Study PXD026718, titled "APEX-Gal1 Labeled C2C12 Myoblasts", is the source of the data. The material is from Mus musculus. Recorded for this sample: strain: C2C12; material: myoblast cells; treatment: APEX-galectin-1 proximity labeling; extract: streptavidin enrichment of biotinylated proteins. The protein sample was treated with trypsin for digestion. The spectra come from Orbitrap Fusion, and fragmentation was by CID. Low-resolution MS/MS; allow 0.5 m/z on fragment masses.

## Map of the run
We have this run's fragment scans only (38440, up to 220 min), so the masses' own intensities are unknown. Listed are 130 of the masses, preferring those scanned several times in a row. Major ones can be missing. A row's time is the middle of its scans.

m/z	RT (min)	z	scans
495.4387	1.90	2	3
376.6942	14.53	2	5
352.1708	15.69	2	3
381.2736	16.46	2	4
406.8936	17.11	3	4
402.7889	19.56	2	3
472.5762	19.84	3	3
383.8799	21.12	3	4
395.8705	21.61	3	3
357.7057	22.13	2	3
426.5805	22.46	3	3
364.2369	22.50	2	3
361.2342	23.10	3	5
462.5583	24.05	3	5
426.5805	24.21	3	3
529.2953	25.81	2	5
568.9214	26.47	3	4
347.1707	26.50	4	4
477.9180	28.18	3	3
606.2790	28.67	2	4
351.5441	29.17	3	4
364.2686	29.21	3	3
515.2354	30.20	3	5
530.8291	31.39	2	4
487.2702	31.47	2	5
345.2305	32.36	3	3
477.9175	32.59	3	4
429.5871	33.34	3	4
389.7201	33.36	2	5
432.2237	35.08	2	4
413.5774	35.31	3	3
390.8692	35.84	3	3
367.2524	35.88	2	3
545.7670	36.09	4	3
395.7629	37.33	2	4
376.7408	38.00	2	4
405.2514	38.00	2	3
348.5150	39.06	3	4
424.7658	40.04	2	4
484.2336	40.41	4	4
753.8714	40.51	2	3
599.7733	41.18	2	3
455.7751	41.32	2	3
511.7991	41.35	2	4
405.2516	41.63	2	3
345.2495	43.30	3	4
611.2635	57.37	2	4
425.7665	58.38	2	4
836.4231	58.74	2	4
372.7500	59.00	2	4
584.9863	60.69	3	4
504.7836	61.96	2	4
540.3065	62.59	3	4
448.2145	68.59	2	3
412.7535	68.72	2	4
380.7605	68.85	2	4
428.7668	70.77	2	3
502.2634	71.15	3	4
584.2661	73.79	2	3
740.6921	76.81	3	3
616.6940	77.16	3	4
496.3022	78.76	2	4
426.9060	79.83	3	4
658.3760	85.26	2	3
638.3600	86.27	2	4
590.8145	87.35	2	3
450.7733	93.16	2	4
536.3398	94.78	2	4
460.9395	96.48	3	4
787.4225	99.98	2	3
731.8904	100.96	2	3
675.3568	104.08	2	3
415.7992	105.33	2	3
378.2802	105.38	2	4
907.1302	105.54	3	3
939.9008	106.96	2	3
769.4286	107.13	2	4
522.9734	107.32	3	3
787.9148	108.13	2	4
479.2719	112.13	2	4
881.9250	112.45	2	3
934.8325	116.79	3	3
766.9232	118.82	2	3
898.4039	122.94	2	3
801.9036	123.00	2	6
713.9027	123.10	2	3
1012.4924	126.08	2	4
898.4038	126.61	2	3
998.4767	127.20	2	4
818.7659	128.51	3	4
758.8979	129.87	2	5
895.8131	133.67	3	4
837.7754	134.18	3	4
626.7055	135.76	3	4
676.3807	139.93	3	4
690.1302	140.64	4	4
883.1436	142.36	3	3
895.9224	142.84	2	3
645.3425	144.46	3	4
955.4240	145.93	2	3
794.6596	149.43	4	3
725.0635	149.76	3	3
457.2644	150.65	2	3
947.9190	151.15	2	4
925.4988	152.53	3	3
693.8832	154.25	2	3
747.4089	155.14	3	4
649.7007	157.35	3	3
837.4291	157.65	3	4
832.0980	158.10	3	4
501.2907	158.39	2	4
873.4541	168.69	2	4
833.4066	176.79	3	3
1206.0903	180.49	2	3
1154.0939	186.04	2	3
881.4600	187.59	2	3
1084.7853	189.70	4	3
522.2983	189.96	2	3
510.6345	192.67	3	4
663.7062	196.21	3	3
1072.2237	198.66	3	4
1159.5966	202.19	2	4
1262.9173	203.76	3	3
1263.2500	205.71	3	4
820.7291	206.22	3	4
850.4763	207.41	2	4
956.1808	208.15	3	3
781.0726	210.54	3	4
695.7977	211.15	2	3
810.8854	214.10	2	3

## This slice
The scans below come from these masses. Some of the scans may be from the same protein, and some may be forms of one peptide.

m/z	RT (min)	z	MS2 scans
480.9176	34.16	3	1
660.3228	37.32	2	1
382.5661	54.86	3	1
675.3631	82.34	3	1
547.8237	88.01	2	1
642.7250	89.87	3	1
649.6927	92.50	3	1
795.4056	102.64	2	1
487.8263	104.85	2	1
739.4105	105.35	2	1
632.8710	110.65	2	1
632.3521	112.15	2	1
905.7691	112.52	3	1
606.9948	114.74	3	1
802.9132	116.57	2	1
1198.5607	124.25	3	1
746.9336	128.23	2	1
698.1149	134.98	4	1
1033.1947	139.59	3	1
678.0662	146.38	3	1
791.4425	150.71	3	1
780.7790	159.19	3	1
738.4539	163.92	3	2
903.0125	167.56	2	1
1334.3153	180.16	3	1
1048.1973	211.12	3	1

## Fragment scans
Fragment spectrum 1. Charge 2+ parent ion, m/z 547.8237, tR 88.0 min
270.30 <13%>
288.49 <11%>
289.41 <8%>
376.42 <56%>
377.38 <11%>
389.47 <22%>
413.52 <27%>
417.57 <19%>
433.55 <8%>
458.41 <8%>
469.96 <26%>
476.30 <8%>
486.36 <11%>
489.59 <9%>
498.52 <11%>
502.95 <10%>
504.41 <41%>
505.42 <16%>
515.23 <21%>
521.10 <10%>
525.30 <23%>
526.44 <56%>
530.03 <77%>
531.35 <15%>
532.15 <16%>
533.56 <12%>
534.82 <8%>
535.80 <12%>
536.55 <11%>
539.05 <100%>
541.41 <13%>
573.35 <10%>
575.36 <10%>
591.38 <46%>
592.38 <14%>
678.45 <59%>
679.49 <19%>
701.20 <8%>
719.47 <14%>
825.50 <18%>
Proposed peptides: {"VGLFSSQK(+229.16)": "almost certain, 99%"}
Source protein: Serine/arginine repetitive matrix protein 2 (Srrm2, Q8BTI8)
Peak assignments: y1 (376.42), y4 (678.45), y5 (825.50), y5^2+ (413.52), y6^2+ (469.96), y7^2+ (498.52), b3 (270.30), b7 (719.47), b6-H2O (573.35), b5-H2O or y2-H2O (486.36), y2 or b5 (504.41), b6 or y3 (591.38), p-H2O^2+ (539.05), y1 isotope (377.38), y4 isotope (679.49)

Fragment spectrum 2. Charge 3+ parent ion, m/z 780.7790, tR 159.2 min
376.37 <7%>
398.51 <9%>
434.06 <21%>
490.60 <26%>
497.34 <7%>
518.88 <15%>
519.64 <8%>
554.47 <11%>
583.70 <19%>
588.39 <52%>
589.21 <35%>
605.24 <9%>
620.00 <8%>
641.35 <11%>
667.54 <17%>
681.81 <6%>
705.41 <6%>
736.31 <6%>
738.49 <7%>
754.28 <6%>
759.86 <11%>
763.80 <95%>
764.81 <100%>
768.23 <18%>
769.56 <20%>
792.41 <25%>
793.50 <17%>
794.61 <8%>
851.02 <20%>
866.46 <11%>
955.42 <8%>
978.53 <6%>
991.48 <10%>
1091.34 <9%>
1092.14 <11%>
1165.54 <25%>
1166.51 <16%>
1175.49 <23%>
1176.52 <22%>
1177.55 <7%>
Proposed peptides: {"(+229.16)-GLPGIAGALGEPGPLGISGPPGAR": "highly likely, 90%"}
Source protein: Collagen alpha-2(I) chain (Col1a2, Q01149)
Peak assignments: y7 (641.35), y8 (754.28), y13 (1175.49), y13^2+ (588.39), y15^2+ (681.81), b5 (667.54), b6 (738.49), b7^2+ (398.51), b8 (866.46), b11 (1165.54), y8-H2O (736.31), b4 or y6 (554.47), b11 isotope (1166.51)

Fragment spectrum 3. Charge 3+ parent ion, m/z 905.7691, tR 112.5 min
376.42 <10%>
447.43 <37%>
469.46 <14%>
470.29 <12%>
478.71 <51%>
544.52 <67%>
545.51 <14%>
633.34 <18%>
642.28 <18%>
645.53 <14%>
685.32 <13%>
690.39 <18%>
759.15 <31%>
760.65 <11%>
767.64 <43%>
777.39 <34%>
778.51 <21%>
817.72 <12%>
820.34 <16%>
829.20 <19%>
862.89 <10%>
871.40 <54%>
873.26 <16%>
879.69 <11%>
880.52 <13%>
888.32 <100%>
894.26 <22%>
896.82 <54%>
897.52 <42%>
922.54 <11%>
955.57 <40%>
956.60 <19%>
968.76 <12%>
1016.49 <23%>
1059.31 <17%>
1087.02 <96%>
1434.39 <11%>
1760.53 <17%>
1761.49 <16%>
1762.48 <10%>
Proposed peptides: {"VYC(+57.02)DFSTGETC(+57.02)IQAQPVNTPAK(+229.16)": "almost certain, 99%"}
Source protein: Collagen alpha-2(I) chain (Col1a2, Q01149)
Peak assignments: y1 (376.42), y2 (447.43), y3 (544.52), y4 (645.53), y5 (759.15), y7 (955.57), y10^2+ (642.28), y13^2+ (829.20), y17^2+ (1016.49), b5 (685.32), b7 (873.26), b9 (1059.31), b15 (1760.53), y13-NH3^2+ or y13-H2O^2+ (820.34), y3 isotope (545.51), y7 isotope (956.60), b15 isotope (1761.49)

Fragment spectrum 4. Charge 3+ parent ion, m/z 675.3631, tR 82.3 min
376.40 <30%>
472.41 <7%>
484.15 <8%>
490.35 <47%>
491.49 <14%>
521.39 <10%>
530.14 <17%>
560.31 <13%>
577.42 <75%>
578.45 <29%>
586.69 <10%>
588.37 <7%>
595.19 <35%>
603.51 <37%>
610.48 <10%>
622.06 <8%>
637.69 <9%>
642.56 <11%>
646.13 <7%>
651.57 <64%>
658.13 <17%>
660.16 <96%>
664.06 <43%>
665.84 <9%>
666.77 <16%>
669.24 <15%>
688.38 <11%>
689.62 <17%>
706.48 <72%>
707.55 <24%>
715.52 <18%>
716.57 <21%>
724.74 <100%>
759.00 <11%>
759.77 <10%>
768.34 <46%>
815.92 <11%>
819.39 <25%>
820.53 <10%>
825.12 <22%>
Proposed peptides: {"VNK(+229.16)DNEEFLESNK(+229.16)": "almost certain, 99%"}
Source protein: Ceruloplasmin (Cp, Q61147)
Peak assignments: y1 (376.40), y2 (490.35), y3 (577.42), y4 (706.48), y5 (819.39), y6^2+ (484.15), b7^2+ (530.14), b8^2+ (603.51), b9^2+ (660.16), b10^2+ (724.74), b11^2+ (768.34), b12^2+ (825.12), y2-H2O (472.41), b10-H2O^2+ (715.52), b11-H2O^2+ (759.00), b12-H2O^2+ (815.92), y2 isotope (491.49), y3 isotope (578.45), y4 isotope (707.55), y5 isotope (820.53)

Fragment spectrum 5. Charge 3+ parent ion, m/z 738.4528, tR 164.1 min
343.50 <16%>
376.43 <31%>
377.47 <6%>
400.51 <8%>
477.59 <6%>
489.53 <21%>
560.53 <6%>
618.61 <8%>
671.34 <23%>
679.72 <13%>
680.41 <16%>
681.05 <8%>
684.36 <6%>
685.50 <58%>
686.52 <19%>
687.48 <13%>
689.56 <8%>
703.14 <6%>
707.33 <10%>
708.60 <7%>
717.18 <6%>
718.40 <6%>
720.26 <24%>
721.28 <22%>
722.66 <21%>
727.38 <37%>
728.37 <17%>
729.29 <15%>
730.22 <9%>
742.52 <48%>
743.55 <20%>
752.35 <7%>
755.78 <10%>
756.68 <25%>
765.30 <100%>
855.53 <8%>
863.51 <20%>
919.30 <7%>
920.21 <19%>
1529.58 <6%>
Proposed peptides: {"TIDK(+229.16)PAWLGFLGPVIK(+229.16)": "highly likely, 85%"}
Source protein: Ceruloplasmin (Cp, Q61147)
Peak assignments: y1 (376.43), y2 (489.53), y4 (685.50), y4^2+ (343.50), y5 (742.52), b6 (855.53), b12^2+ (765.30), b11-H2O^2+ (727.38), b10^2+ or y10^2+ (679.72), y1 isotope (377.47), y4 isotope (686.52), y5 isotope (743.55)

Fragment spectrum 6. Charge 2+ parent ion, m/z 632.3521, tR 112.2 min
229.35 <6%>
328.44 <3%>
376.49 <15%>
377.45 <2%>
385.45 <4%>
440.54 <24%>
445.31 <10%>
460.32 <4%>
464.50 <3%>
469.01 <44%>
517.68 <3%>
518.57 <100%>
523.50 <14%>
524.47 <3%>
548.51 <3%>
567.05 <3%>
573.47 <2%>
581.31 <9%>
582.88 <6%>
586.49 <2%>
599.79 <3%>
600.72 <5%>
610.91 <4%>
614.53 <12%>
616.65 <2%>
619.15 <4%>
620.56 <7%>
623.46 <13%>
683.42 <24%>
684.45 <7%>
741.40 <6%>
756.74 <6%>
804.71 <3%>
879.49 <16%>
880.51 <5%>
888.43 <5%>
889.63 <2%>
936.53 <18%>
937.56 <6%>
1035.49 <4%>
Proposed peptides: {"VEVGPVC(+57.02)FK(+229.16)": "almost certain, 99%"}
Source protein: Collagen alpha-2(I) chain (Col1a2, Q01149)
Peak assignments: y1 (376.49), y2 (523.50), y3 (683.42), y5 (879.49), y5^2+ (440.54), y6 (936.53), y6^2+ (469.01), y7^2+ (518.57), y8^2+ (582.88), b6 (581.31), b7 (741.40), b8 (888.43), p-H2O^2+ (623.46), y1 isotope (377.45), y2 isotope (524.47), y3 isotope (684.45), y5 isotope (880.51), y6 isotope (937.56)

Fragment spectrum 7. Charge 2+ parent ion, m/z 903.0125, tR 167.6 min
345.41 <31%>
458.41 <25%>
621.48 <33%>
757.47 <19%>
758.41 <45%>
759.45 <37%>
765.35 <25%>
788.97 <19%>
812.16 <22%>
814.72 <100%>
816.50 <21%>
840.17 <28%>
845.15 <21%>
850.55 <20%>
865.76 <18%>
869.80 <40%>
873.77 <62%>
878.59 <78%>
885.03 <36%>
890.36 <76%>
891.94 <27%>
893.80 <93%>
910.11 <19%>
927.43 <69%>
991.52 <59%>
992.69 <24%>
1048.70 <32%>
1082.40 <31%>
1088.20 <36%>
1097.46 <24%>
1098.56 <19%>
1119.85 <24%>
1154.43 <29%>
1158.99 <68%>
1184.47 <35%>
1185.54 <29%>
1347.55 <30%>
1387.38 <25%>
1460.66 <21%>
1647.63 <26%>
Proposed peptides: {"(+229.16)-DLYSGLIGPLIVC(+57.02)R": "almost certain, 99%"}
Source protein: Ceruloplasmin (Cp, Q61147)
Peak assignments: y6 (757.47), y7 (814.72), y8 (927.43), y10 (1097.46), y11 (1184.47), y12 (1347.55), y13 (1460.66), b1 (345.41), b2 (458.41), b3 (621.48), b5 (765.35), b6 (878.59), b7 (991.52), b8 (1048.70), a6 (850.55), p-H2O^2+ (893.80), b7 isotope (992.69), y10 isotope (1098.56), y11 isotope (1185.54)

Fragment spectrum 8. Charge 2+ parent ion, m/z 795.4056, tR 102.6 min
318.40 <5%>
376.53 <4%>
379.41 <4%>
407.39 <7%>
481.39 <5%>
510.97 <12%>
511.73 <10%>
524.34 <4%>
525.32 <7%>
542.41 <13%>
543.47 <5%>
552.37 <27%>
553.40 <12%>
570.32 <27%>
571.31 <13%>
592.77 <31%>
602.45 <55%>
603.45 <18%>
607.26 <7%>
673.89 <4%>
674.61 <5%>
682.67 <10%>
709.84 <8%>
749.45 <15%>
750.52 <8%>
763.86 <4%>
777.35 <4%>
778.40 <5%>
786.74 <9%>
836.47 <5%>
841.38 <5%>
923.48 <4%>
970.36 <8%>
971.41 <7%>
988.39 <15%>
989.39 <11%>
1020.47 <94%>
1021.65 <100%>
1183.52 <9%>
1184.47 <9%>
Proposed peptides: {"ATAYYPSSFPEK(+229.16)": "almost certain, 99%"}
Source protein: Transmembrane protein 119 (Tmem119, Q8R138)
Peak assignments: y3 (602.45), y4 (749.45), y5 (836.47), y6 (923.48), y7 (1020.47), y7^2+ (510.97), y8 (1183.52), y8^2+ (592.77), y9^2+ (673.89), b4 (407.39), b5 (570.32), b8 (841.38), b9 (988.39), b5-H2O (552.37), b9-H2O (970.36), a5 (542.41), b5-H2O isotope (553.40), b5 isotope (571.31), y3 isotope (603.45), y4 isotope (750.52), b9 isotope (989.39)

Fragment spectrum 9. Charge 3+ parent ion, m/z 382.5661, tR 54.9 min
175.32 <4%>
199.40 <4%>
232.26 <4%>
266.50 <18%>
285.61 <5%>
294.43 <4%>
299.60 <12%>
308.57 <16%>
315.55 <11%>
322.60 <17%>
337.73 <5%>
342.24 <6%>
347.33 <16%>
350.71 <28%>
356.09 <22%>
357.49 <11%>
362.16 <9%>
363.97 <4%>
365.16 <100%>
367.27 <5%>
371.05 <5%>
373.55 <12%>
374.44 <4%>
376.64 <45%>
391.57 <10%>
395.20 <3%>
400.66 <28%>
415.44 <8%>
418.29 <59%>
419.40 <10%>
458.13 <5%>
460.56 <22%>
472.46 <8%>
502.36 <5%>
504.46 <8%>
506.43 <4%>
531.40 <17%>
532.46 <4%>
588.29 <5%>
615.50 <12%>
Proposed peptides: {"K(+229.16)GSLLADGR": "highly likely, 95%"}
Source protein: Ceruloplasmin (Cp, Q61147)
Peak assignments: y1 (175.32), y2 (232.26), y3 (347.33), y4 (418.29), y5 (531.40), y5^2+ (266.50), b2 (415.44), b3 (502.36), b4 (615.50), b4^2+ (308.57), b5^2+ (365.16), b6^2+ (400.66), b6-H2O^2+ (391.57), p-H2O^3+ (376.64), y4 isotope (419.40), y5 isotope (532.46)

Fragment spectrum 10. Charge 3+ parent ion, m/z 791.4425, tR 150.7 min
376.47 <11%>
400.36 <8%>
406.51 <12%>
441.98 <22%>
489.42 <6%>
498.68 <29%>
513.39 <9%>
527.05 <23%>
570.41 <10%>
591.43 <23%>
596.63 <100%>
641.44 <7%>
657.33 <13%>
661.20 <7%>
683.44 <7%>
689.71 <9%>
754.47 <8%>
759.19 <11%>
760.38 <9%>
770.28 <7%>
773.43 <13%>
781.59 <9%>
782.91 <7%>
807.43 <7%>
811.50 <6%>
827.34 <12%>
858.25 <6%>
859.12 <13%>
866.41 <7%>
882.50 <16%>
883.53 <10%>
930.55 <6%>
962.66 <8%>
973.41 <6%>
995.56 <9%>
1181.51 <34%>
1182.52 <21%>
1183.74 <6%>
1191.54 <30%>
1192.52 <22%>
Proposed peptides: {"(+229.16)-GLP(+15.99)GIAGALGEPGPLGISGPP(+15.99)GAR": "more likely than not, 70%", "(+229.16)-GLP(+15.99)GIAGALGEPGPLGISGP(+15.99)PGAR": "less likely, 5%"}
The site of the modification is ambiguous.
Source protein: Collagen alpha-2(I) chain (Col1a2, Q01149), if the peptide is right
Peak assignments, taking the likeliest candidate: y7 (657.33), y8 (770.28), y9 (827.34), y13 (1191.54), y13^2+ (596.63), y14^2+ (661.20), y15^2+ (689.71), y17^2+ (781.59), b2 (400.36), b5 (683.44), b6 (754.47), b7 (811.50), b7^2+ (406.51), b8 (882.50), b8^2+ (441.98), b9 (995.56), b10^2+ (527.05), b11 (1181.51), b11^2+ (591.43), b15^2+ (773.43), b3 or y5 (513.39), b4 or y6 (570.41), b8 isotope (883.53), b11 isotope (1182.52), y13 isotope (1192.52)

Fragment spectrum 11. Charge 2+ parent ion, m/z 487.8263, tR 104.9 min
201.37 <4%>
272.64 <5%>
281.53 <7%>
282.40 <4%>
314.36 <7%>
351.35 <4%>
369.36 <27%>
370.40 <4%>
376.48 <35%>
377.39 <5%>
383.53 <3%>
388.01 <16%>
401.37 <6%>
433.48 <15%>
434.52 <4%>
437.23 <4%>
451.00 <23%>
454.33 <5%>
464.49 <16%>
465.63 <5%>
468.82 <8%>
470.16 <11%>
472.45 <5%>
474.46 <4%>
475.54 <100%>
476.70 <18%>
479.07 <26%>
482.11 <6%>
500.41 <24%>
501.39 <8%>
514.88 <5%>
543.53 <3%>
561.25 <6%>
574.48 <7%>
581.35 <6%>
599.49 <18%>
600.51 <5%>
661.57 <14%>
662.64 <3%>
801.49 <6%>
Proposed peptides: {"SLLSVVK(+229.16)": "almost certain, 98%"}
Source protein: Interferon gamma receptor 1 (Ifngr1, P15261)
Peak assignments: y1 (376.48), y2 (475.54), y3 (574.48), y4 (661.57), y5^2+ (388.01), b2 (201.37), b3 (314.36), b4 (401.37), b5 (500.41), b6 (599.49), a5 (472.45), p-H2O^2+ (479.07), y1 isotope (377.39), y2 isotope (476.70), b5 isotope (501.39), b6 isotope (600.51), y4 isotope (662.64)

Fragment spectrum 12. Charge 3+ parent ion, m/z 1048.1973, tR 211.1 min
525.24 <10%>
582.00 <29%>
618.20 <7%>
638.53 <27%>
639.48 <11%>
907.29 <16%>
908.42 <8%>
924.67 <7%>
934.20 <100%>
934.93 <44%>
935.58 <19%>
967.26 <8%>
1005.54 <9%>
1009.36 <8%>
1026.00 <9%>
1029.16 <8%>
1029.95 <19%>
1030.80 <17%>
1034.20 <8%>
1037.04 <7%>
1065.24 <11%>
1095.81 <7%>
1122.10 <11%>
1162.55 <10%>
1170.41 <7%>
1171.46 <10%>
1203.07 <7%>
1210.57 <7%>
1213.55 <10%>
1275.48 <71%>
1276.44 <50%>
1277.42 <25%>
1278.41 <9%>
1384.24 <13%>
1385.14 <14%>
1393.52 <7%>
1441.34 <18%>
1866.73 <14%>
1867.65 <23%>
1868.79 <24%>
Proposed peptides: {"(+229.16)-DIC(+57.02)SSGAELLPPFDC(+57.02)LSYTALQVLSR via the M+1 peak": "about even, 60%"}
Source protein: Protein eva-1 homolog C (Eva1c, P58659), if the peptide is right
Peak assignments: y16 (1866.73), y16^2+ (934.20), b3 (618.20), b8^2+ (525.24), b9 (1162.55), b9^2+ (582.00), b10 (1275.48), b10^2+ (638.53), b23^2+ (1384.24), y12-NH3 (1393.52), y16-H2O^2+ (924.67), b10 isotope (1276.44)

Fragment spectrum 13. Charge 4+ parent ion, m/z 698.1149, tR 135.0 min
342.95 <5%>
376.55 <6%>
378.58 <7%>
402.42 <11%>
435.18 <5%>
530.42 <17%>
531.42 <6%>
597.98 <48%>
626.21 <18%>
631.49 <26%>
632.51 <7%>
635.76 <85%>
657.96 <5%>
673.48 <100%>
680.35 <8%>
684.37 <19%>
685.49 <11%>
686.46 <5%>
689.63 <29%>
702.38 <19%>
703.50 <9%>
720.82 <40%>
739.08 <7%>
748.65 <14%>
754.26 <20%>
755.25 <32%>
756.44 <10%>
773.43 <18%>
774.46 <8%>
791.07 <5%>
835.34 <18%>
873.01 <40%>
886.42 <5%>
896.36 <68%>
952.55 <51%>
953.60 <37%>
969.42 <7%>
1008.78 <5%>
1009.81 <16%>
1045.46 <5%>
Proposed peptides: {"(+229.16)-HEEGLDTSHQLQADILAATQNLR": "highly likely, 90%"}
Source protein: Transmembrane protein 119 (Tmem119, Q8R138)
Peak assignments: y3 (402.42), y4 (530.42), y5 (631.49), y6 (702.38), y7 (773.43), y8 (886.42), b11^2+ (739.08), b14^2+ (896.36), b14^3+ (597.98), b15^2+ (952.55), b15^3+ (635.76), b16^3+ (673.48), b18^3+ (720.82), b19^3+ (754.26), y6-H2O (684.37), y4 isotope (531.42), y5 isotope (632.51), y6-H2O isotope (685.49), y6 isotope (703.50), y7 isotope (774.46)

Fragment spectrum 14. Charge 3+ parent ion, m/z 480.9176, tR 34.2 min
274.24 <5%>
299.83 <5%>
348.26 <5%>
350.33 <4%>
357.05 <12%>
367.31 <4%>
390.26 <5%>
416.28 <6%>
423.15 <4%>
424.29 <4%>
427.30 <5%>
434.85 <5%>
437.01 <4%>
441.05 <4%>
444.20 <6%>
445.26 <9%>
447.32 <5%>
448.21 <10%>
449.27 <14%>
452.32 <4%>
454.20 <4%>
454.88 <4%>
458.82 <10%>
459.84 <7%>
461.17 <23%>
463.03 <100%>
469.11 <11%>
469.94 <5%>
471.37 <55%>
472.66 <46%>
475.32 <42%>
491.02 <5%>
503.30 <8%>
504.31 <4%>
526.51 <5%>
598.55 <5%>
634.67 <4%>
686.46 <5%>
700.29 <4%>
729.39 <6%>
Proposed peptides: {"(+229.16)-SSVPENHAQSR": "about even, 40%"}
Source protein: Serine/arginine repetitive matrix protein 2 (Srrm2, Q8BTI8), if the peptide is right
Peak assignments: y3 (390.26), y4 (461.17), y5^2+ (299.83), y6^2+ (357.05), b3 (503.30), b5 (729.39), y4-NH3 (444.20), a3 (475.32)

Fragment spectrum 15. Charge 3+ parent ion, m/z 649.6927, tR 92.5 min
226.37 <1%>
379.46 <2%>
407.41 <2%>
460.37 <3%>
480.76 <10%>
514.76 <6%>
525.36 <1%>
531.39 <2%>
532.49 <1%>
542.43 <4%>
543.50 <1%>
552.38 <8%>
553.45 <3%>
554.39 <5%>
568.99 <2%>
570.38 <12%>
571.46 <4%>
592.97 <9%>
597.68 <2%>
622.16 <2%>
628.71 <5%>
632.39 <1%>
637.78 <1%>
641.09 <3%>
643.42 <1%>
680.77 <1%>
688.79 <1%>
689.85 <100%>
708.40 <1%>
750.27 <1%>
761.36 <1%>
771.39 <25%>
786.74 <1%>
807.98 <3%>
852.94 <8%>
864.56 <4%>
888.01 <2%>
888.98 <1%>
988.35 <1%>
Compared with scan 8, this peptide measures about 357.26 Da heavier. Shared peaks include scan 8's b4 and b5. Shifted by that mass, divided by the ion's charge: that scan's y7^2+ to 689.85 (y8^2+ here), y8^2+ to 771.39 (y9^2+ here), y9^2+ to 852.94 (y10^2+ here).
Proposed peptides: {"ATAYYPSSFPEK(+229.16)K(+229.16)": "almost certain, 99%"}
Source protein: Transmembrane protein 119 (Tmem119, Q8R138)
Peak assignments: y4^2+ (480.76), y7^2+ (641.09), y8^2+ (689.85), y9^2+ (771.39), y10^2+ (852.94), y11^2+ (888.01), b4 (407.41), b5 (570.38), b5-H2O (552.38), b5-H2O isotope (553.45), b5 isotope (571.46)

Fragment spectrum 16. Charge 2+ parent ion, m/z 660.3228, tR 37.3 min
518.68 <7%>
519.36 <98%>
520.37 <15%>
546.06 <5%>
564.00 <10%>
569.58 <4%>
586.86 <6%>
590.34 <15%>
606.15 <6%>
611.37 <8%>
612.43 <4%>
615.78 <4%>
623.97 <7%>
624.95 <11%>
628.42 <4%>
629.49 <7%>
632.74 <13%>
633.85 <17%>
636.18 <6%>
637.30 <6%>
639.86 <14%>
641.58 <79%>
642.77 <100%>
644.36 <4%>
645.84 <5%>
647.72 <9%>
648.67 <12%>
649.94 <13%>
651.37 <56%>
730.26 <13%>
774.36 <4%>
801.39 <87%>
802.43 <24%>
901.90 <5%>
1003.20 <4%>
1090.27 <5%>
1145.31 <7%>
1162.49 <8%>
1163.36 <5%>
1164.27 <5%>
Proposed peptides: {"(+229.16)-SSDAPSQGGER": "almost certain, 98%"}
Source protein: Lysyl oxidase homolog 1 (Loxl1, P97873)
Peak assignments: y7 (730.26), y8 (801.39), b3 (519.36), b4 (590.34), b6 (774.36), p-H2O^2+ (651.37), b3 isotope (520.37), y8 isotope (802.43)

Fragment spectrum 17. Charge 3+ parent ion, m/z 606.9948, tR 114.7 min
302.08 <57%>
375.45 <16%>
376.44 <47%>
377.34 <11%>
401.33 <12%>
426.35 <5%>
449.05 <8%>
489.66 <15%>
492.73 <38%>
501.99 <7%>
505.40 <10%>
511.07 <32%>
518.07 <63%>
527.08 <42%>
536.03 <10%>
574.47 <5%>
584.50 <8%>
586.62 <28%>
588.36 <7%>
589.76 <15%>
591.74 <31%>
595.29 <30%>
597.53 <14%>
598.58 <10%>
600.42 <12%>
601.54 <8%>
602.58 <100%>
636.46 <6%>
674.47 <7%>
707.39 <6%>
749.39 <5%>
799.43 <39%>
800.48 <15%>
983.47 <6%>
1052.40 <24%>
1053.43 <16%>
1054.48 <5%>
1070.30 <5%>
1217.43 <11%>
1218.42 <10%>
Against scan 8, this peptide measures about 229.17 Da heavier. The peaks in common include scan 8's y3, y4 and y7^2+. Shifted by that mass: that scan's b4 to 636.46, b5 to 799.43, b9 to 1217.43.
Proposed peptides: {"(+229.16)-ATAYYPSSFPEK(+229.16)": "almost certain, 99%"}
Source protein: Transmembrane protein 119 (Tmem119, Q8R138)
Peak assignments: y1 (376.44), y2 (505.40), y3 (602.58), y3^2+ (302.08), y4 (749.39), y4^2+ (375.45), y7^2+ (511.07), b4 (636.46), b5 (799.43), b6^2+ (449.05), b7 (983.47), b7^2+ (492.73), b8^2+ (536.03), b9 (1217.43), y3-H2O (584.50), y7-H2O^2+ (501.99), b8-H2O^2+ (527.08), b9-H2O^2+ (600.42), y1 isotope (377.34), b5 isotope (800.48), b9 isotope (1218.42)

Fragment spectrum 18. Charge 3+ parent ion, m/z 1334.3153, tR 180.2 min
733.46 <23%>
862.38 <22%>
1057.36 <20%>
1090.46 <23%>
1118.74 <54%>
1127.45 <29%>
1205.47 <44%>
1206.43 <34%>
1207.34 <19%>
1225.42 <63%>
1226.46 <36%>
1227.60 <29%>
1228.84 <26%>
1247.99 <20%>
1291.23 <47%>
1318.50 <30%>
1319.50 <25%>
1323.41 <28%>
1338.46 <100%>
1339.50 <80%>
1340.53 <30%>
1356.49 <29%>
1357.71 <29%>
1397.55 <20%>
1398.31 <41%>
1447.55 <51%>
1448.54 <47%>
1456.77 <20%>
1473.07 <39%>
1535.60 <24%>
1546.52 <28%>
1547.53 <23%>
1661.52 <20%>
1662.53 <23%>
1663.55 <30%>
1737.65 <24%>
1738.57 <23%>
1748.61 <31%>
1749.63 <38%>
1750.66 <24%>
Proposed peptides: {"EPWDGK(+229.16)DGELPVEDDIDLSDVELDDLEK(+229.16)DEL": "highly likely, 90%"}
Source protein: Protein disulfide-isomerase A6 (Pdia6, Q922R8)
Peak assignments: y4 (733.46), y5 (862.38), y7 (1090.46), y8 (1205.47), y9 (1318.50), y10 (1447.55), y11 (1546.52), y12 (1661.52), y13 (1748.61), y21^2+ (1323.41), y24^2+ (1473.07), y27^2+ (1737.65), y30^3+ (1291.23), b7 (1057.36), b10 (1356.49), b18^2+ (1127.45), b23^2+ (1398.31), b10-H2O (1338.46), b12-NH3 (1535.60), y19^2+ or b9-H2O (1225.42), y8 isotope (1206.43), y9 isotope (1319.50), b10-H2O isotope (1339.50), y10 isotope (1448.54), y11 isotope (1547.53), y12 isotope (1662.53), y13 isotope (1749.63)

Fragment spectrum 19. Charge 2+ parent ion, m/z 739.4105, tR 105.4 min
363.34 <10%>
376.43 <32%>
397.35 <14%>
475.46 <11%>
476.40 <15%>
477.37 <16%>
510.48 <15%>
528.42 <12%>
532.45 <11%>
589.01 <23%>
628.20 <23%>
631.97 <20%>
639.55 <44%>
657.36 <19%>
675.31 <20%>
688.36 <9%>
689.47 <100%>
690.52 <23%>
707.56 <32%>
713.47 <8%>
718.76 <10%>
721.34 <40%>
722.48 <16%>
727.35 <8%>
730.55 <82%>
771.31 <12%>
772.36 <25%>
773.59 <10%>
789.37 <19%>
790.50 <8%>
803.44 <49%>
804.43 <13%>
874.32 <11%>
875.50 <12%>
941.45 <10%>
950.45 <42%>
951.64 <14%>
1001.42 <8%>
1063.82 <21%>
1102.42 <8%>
Proposed peptides: {"SLTLLM(+15.99)NPDTK(+229.16)": "almost certain, 99%"}
Source protein: Ceruloplasmin (Cp, Q61147)
Peak assignments: y1 (376.43), y2 (477.37), y4 (689.47), y5 (803.44), y6 (950.45), y7 (1063.82), y7^2+ (532.45), y8^2+ (589.01), y9^2+ (639.55), b5 (528.42), b6 (675.31), b7 (789.37), b9 (1001.42), b10 (1102.42), b4-H2O (397.35), b5-H2O (510.48), b6-H2O (657.36), b7-H2O (771.31), b7-NH3 (772.36), p-H2O^2+ (730.55), y4 isotope (690.52), b7 isotope (790.50), y5 isotope (804.43), y6 isotope (951.64)

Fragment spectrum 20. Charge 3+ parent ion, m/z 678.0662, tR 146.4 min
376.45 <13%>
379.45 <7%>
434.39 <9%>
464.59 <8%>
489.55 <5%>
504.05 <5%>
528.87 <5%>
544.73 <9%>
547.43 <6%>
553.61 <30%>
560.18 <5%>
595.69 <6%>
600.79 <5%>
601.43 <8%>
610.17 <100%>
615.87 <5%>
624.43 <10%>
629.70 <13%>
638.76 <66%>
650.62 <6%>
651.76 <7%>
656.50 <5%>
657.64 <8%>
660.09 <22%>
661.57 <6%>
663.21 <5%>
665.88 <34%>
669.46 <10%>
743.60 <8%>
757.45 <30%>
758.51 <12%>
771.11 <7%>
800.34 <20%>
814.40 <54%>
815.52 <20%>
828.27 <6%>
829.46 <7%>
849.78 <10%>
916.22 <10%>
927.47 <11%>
Relative to scan 7, the neutral mass is about 227.17 Da heavier. The peaks in common include that scan's y6, y7 and y8.
Proposed peptides: {"VK(+229.16)DLYSGLIGPLIVC(+57.02)R": "highly likely, 90%"}
Source protein: Ceruloplasmin (Cp, Q61147)
Peak assignments: y3 (434.39), y4 (547.43), y6 (757.45), y7 (814.40), y8 (927.47), y8^2+ (464.59), b8^2+ (553.61), b9^2+ (610.17), b10^2+ (638.76), b12^2+ (743.60), b13^2+ (800.34), b14^2+ (849.78), b9-H2O^2+ (600.79), y6 isotope (758.51), y7 isotope (815.52)

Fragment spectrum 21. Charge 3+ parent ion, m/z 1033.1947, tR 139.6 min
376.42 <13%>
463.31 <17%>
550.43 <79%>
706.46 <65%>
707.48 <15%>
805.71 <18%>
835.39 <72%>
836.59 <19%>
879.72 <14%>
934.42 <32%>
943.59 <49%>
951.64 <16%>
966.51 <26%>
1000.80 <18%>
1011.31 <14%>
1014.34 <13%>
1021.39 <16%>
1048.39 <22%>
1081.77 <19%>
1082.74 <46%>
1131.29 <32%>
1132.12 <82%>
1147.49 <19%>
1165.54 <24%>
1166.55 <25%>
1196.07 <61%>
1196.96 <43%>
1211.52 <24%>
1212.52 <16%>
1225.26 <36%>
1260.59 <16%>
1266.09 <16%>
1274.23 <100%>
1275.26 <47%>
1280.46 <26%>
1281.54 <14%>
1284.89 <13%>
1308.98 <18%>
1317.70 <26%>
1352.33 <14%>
Proposed peptides: {"(+229.16)-HVWLGETIN(+0.98)GGSQFEYNVEGVSSK(+229.16) via the M+1 peak": "highly likely, 85%"}
Source protein: Collagen alpha-2(I) chain (Col1a2, Q01149)
Peak assignments: y2 (463.31), y3 (550.43), y5 (706.46), y6 (835.39), y7 (934.42), y8 (1048.39), y9 (1211.52), y16^2+ (966.51), y20^2+ (1166.55), b6 (951.64), b8 (1165.54), b9 (1280.46), b13^2+ (805.71), b15^2+ (943.59), b17^2+ (1081.77), b18^2+ (1131.29), b19^2+ (1196.07), b21^2+ (1274.23), b22^2+ (1317.70), b8-H2O (1147.49), b22-NH3^2+ or b22-H2O^2+ (1308.98), y5 isotope (707.48), y6 isotope (836.59), y9 isotope (1212.52), b9 isotope (1281.54)

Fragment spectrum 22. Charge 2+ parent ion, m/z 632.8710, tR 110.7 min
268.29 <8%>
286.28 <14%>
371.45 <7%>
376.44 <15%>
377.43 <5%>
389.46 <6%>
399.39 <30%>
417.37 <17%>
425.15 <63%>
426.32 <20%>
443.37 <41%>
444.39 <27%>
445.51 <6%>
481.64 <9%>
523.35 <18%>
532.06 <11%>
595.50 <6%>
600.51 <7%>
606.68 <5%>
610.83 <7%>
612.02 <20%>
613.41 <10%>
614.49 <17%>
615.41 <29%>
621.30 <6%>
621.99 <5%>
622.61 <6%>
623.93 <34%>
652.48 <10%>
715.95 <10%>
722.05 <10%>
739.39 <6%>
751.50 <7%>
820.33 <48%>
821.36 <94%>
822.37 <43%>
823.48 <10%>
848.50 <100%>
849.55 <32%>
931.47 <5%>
Proposed peptides: {"TTTLPVEFK(+229.16)": "almost certain, 99%"}
Source protein: CCN family member 2 (Ccn2, P29268)
Peak assignments: y2 (523.35), y3 (652.48), y4 (751.50), y5 (848.50), y5^2+ (425.15), y6^2+ (481.64), y7^2+ (532.06), b4 (417.37), b6 (613.41), b3-H2O (286.28), b6-H2O (595.50), y1 or y4^2+ (376.44), p-H2O^2+ (623.93), y5 isotope (849.55)

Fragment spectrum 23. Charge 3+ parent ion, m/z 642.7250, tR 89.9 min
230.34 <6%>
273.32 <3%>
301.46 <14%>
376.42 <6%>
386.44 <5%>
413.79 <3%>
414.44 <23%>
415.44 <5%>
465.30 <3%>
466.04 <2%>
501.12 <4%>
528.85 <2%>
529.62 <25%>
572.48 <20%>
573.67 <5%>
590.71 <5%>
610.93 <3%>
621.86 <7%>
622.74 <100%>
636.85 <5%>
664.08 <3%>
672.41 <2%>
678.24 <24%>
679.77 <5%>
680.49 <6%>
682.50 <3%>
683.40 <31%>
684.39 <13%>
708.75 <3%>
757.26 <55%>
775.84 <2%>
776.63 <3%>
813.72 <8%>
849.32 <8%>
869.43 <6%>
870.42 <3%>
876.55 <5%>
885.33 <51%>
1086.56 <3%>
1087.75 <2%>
Proposed peptides: {"(+229.16)-ALPGN(+0.98)GEGAK(+229.16)PVK(+229.16)": "almost certain, 98%"}
Source protein: Transmembrane protein 119 (Tmem119, Q8R138)
Peak assignments: y1 (376.42), y3 (572.48), y5^2+ (501.12), y6^2+ (529.62), y8^2+ (622.74), y10^2+ (708.75), y11^2+ (757.26), y12^2+ (813.72), b1 (301.46), b2 (414.44), b5 (683.40), b7 (869.43), b10^2+ (678.24), a1 (273.32), a2 (386.44), b2 isotope (415.44), y3 isotope (573.67), b5 isotope (684.39), b7 isotope (870.42)

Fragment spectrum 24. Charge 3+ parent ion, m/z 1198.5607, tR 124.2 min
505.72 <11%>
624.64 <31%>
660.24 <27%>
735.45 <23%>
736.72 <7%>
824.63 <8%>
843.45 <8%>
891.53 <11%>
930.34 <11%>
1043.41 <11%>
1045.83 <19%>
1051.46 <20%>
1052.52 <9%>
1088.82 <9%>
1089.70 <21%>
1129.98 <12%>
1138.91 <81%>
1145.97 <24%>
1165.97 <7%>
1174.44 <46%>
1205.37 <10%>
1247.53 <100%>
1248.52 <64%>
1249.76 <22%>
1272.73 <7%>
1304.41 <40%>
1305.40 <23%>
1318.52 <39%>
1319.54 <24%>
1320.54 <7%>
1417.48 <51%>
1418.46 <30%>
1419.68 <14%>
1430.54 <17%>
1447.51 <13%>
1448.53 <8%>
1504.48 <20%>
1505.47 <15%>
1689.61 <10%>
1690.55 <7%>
Proposed peptides: {"(+229.16)-GGSEEEEEEVLSGQEEAQEAPVC(+57.02)GVTEEK(+229.16)": "highly likely, 90%"}
Source protein: Transmembrane protein 119 (Tmem119, Q8R138)
Peak assignments: y4 (735.45), y6 (891.53), y7 (1051.46), y9 (1247.53), y9^2+ (624.64), y10 (1318.52), y11 (1447.51), y17^2+ (1045.83), y18^2+ (1088.82), y19^2+ (1145.97), b9 (1205.37), b10 (1304.41), b11 (1417.48), b12 (1504.48), b14 (1689.61), b19^2+ (1138.91), b20^2+ (1174.44), y11-NH3 or b25^2+ (1430.54), y7 isotope (1052.52), y9 isotope (1248.52), b10 isotope (1305.40), y10 isotope (1319.54), b11 isotope (1418.46), y11 isotope (1448.53), b12 isotope (1505.47), b14 isotope (1690.55)

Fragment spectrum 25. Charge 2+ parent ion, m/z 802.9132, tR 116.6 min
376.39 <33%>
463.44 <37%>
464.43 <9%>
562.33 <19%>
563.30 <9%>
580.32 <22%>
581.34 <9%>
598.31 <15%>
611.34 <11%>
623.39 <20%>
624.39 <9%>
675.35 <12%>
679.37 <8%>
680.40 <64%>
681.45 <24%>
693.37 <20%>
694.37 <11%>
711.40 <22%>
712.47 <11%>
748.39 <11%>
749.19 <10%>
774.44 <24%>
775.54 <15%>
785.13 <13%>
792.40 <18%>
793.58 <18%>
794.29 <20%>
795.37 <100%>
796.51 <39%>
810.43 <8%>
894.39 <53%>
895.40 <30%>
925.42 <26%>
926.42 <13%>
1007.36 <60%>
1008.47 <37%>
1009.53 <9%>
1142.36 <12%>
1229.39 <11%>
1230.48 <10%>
Proposed peptides: {"FTYSVLVDGC(+57.02)SK(+229.16)": "almost certain, 99%"}
Source protein: Collagen alpha-2(I) chain (Col1a2, Q01149)
Peak assignments: y1 (376.39), y2 (463.44), y3 (623.39), y4 (680.40), y5 (795.37), y6 (894.39), y7 (1007.36), b5 (598.31), b6 (711.40), b7 (810.43), b8 (925.42), b10 (1142.36), b11 (1229.39), b5-H2O (580.32), b6-H2O (693.37), b7-H2O (792.40), y2 isotope (464.43), b5-H2O isotope (581.34), y3 isotope (624.39), y4 isotope (681.45), b6-H2O isotope (694.37), b6 isotope (712.47), y5 isotope (796.51), y6 isotope (895.40), b8 isotope (926.42), y7 isotope (1008.47), b11 isotope (1230.48)

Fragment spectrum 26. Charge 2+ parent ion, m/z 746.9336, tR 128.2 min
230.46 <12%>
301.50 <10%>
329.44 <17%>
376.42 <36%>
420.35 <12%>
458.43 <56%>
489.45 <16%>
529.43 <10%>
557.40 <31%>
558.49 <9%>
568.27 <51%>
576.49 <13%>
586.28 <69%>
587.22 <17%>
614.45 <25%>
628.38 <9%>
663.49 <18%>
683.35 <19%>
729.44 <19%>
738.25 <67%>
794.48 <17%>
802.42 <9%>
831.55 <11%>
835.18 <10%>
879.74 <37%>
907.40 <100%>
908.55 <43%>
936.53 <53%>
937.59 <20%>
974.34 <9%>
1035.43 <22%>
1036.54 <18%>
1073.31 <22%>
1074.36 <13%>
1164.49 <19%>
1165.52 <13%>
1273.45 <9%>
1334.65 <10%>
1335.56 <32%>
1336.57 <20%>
Against scan 6, the neutral mass is about 229.16 Da heavier. Shared peaks include that scan's y1, y3, y5 and y6.
Proposed peptides: {"(+229.16)-VEVGPVC(+57.02)FK(+229.16)": "almost certain, 99%"}
Source protein: Collagen alpha-2(I) chain (Col1a2, Q01149)
Peak assignments: y1 (376.42), y3 (683.35), y5 (879.74), y6 (936.53), y7 (1035.43), y8 (1164.49), b1 (329.44), b2 (458.43), b3 (557.40), b4 (614.45), a1 (301.50), a3 (529.43), p-H2O^2+ (738.25), b3 isotope (558.49), y6 isotope (937.59), y7 isotope (1036.54), y8 isotope (1165.52)

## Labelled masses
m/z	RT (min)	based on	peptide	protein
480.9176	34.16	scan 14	(+229.16)-SSVPENHAQSR (only a guess)	Srrm2, if the peptide is right
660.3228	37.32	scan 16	(+229.16)-SSDAPSQGGER	Loxl1
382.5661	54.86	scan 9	K(+229.16)GSLLADGR	Cp
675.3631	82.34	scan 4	VNK(+229.16)DNEEFLESNK(+229.16)	Cp
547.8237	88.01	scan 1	VGLFSSQK(+229.16)	Srrm2
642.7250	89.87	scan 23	(+229.16)-ALPGN(+0.98)GEGAK(+229.16)PVK(+229.16)	Tmem119
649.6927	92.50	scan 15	ATAYYPSSFPEK(+229.16)K(+229.16)	Tmem119
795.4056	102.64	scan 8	ATAYYPSSFPEK(+229.16)	Tmem119
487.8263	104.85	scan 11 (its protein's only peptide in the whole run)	SLLSVVK(+229.16)	Ifngr1 (rests on one peptide)
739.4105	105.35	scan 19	SLTLLM(+15.99)NPDTK(+229.16)	Cp
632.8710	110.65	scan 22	TTTLPVEFK(+229.16)	Ccn2
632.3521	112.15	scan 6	VEVGPVC(+57.02)FK(+229.16)	Col1a2
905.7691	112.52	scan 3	VYC(+57.02)DFSTGETC(+57.02)IQAQPVNTPAK(+229.16)	Col1a2
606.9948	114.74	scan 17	(+229.16)-ATAYYPSSFPEK(+229.16)	Tmem119
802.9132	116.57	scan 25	FTYSVLVDGC(+57.02)SK(+229.16)	Col1a2
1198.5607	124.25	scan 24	(+229.16)-GGSEEEEEEVLSGQEEAQEAPVC(+57.02)GVTEEK(+229.16)	Tmem119
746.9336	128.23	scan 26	(+229.16)-VEVGPVC(+57.02)FK(+229.16)	Col1a2
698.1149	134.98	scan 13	(+229.16)-HEEGLDTSHQLQADILAATQNLR	Tmem119
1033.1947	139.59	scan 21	(+229.16)-HVWLGETIN(+0.98)GGSQFEYNVEGVSSK(+229.16) via the M+1 peak	Col1a2
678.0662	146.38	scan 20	VK(+229.16)DLYSGLIGPLIVC(+57.02)R	Cp
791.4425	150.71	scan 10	(+229.16)-GLP(+15.99)GIAGALGEPGPLGISGPP(+15.99)GAR (uncertain)	Col1a2, if the peptide is right
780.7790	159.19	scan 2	(+229.16)-GLPGIAGALGEPGPLGISGPPGAR	Col1a2
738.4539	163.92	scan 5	TIDK(+229.16)PAWLGFLGPVIK(+229.16)	Cp
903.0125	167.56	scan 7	(+229.16)-DLYSGLIGPLIVC(+57.02)R	Cp
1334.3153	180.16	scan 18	EPWDGK(+229.16)DGELPVEDDIDLSDVELDDLEK(+229.16)DEL	Pdia6
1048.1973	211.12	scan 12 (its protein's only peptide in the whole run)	(+229.16)-DIC(+57.02)SSGAELLPPFDC(+57.02)LSYTALQVLSR via the M+1 peak (uncertain)	Eva1c, if the peptide is right (rests on one peptide)

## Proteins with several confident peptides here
- Scans 2, 3, 6, 21, 25 and 26: 5 peptides of Collagen alpha-2(I) chain (Col1a2, Q01149). These scans cover residues 889-912, 1199-1220, 1231-1254, 1314-1325 and 1364-1372 of its 1372 residues. Scan 10 may belong here too.
- Scans 4, 5, 7, 9, 19 and 20: 6 peptides of Ceruloplasmin (Cp, Q61147). These scans cover residues 83-98, 557-565, 677-687, 881-896 and 940-952 of its 1061 residues.
- Scans 8, 13, 15, 17, 23 and 24: 5 peptides of Transmembrane protein 119 (Tmem119, Q8R138). These scans cover residues 119-131, 157-179 and 184-225 of its 280 residues.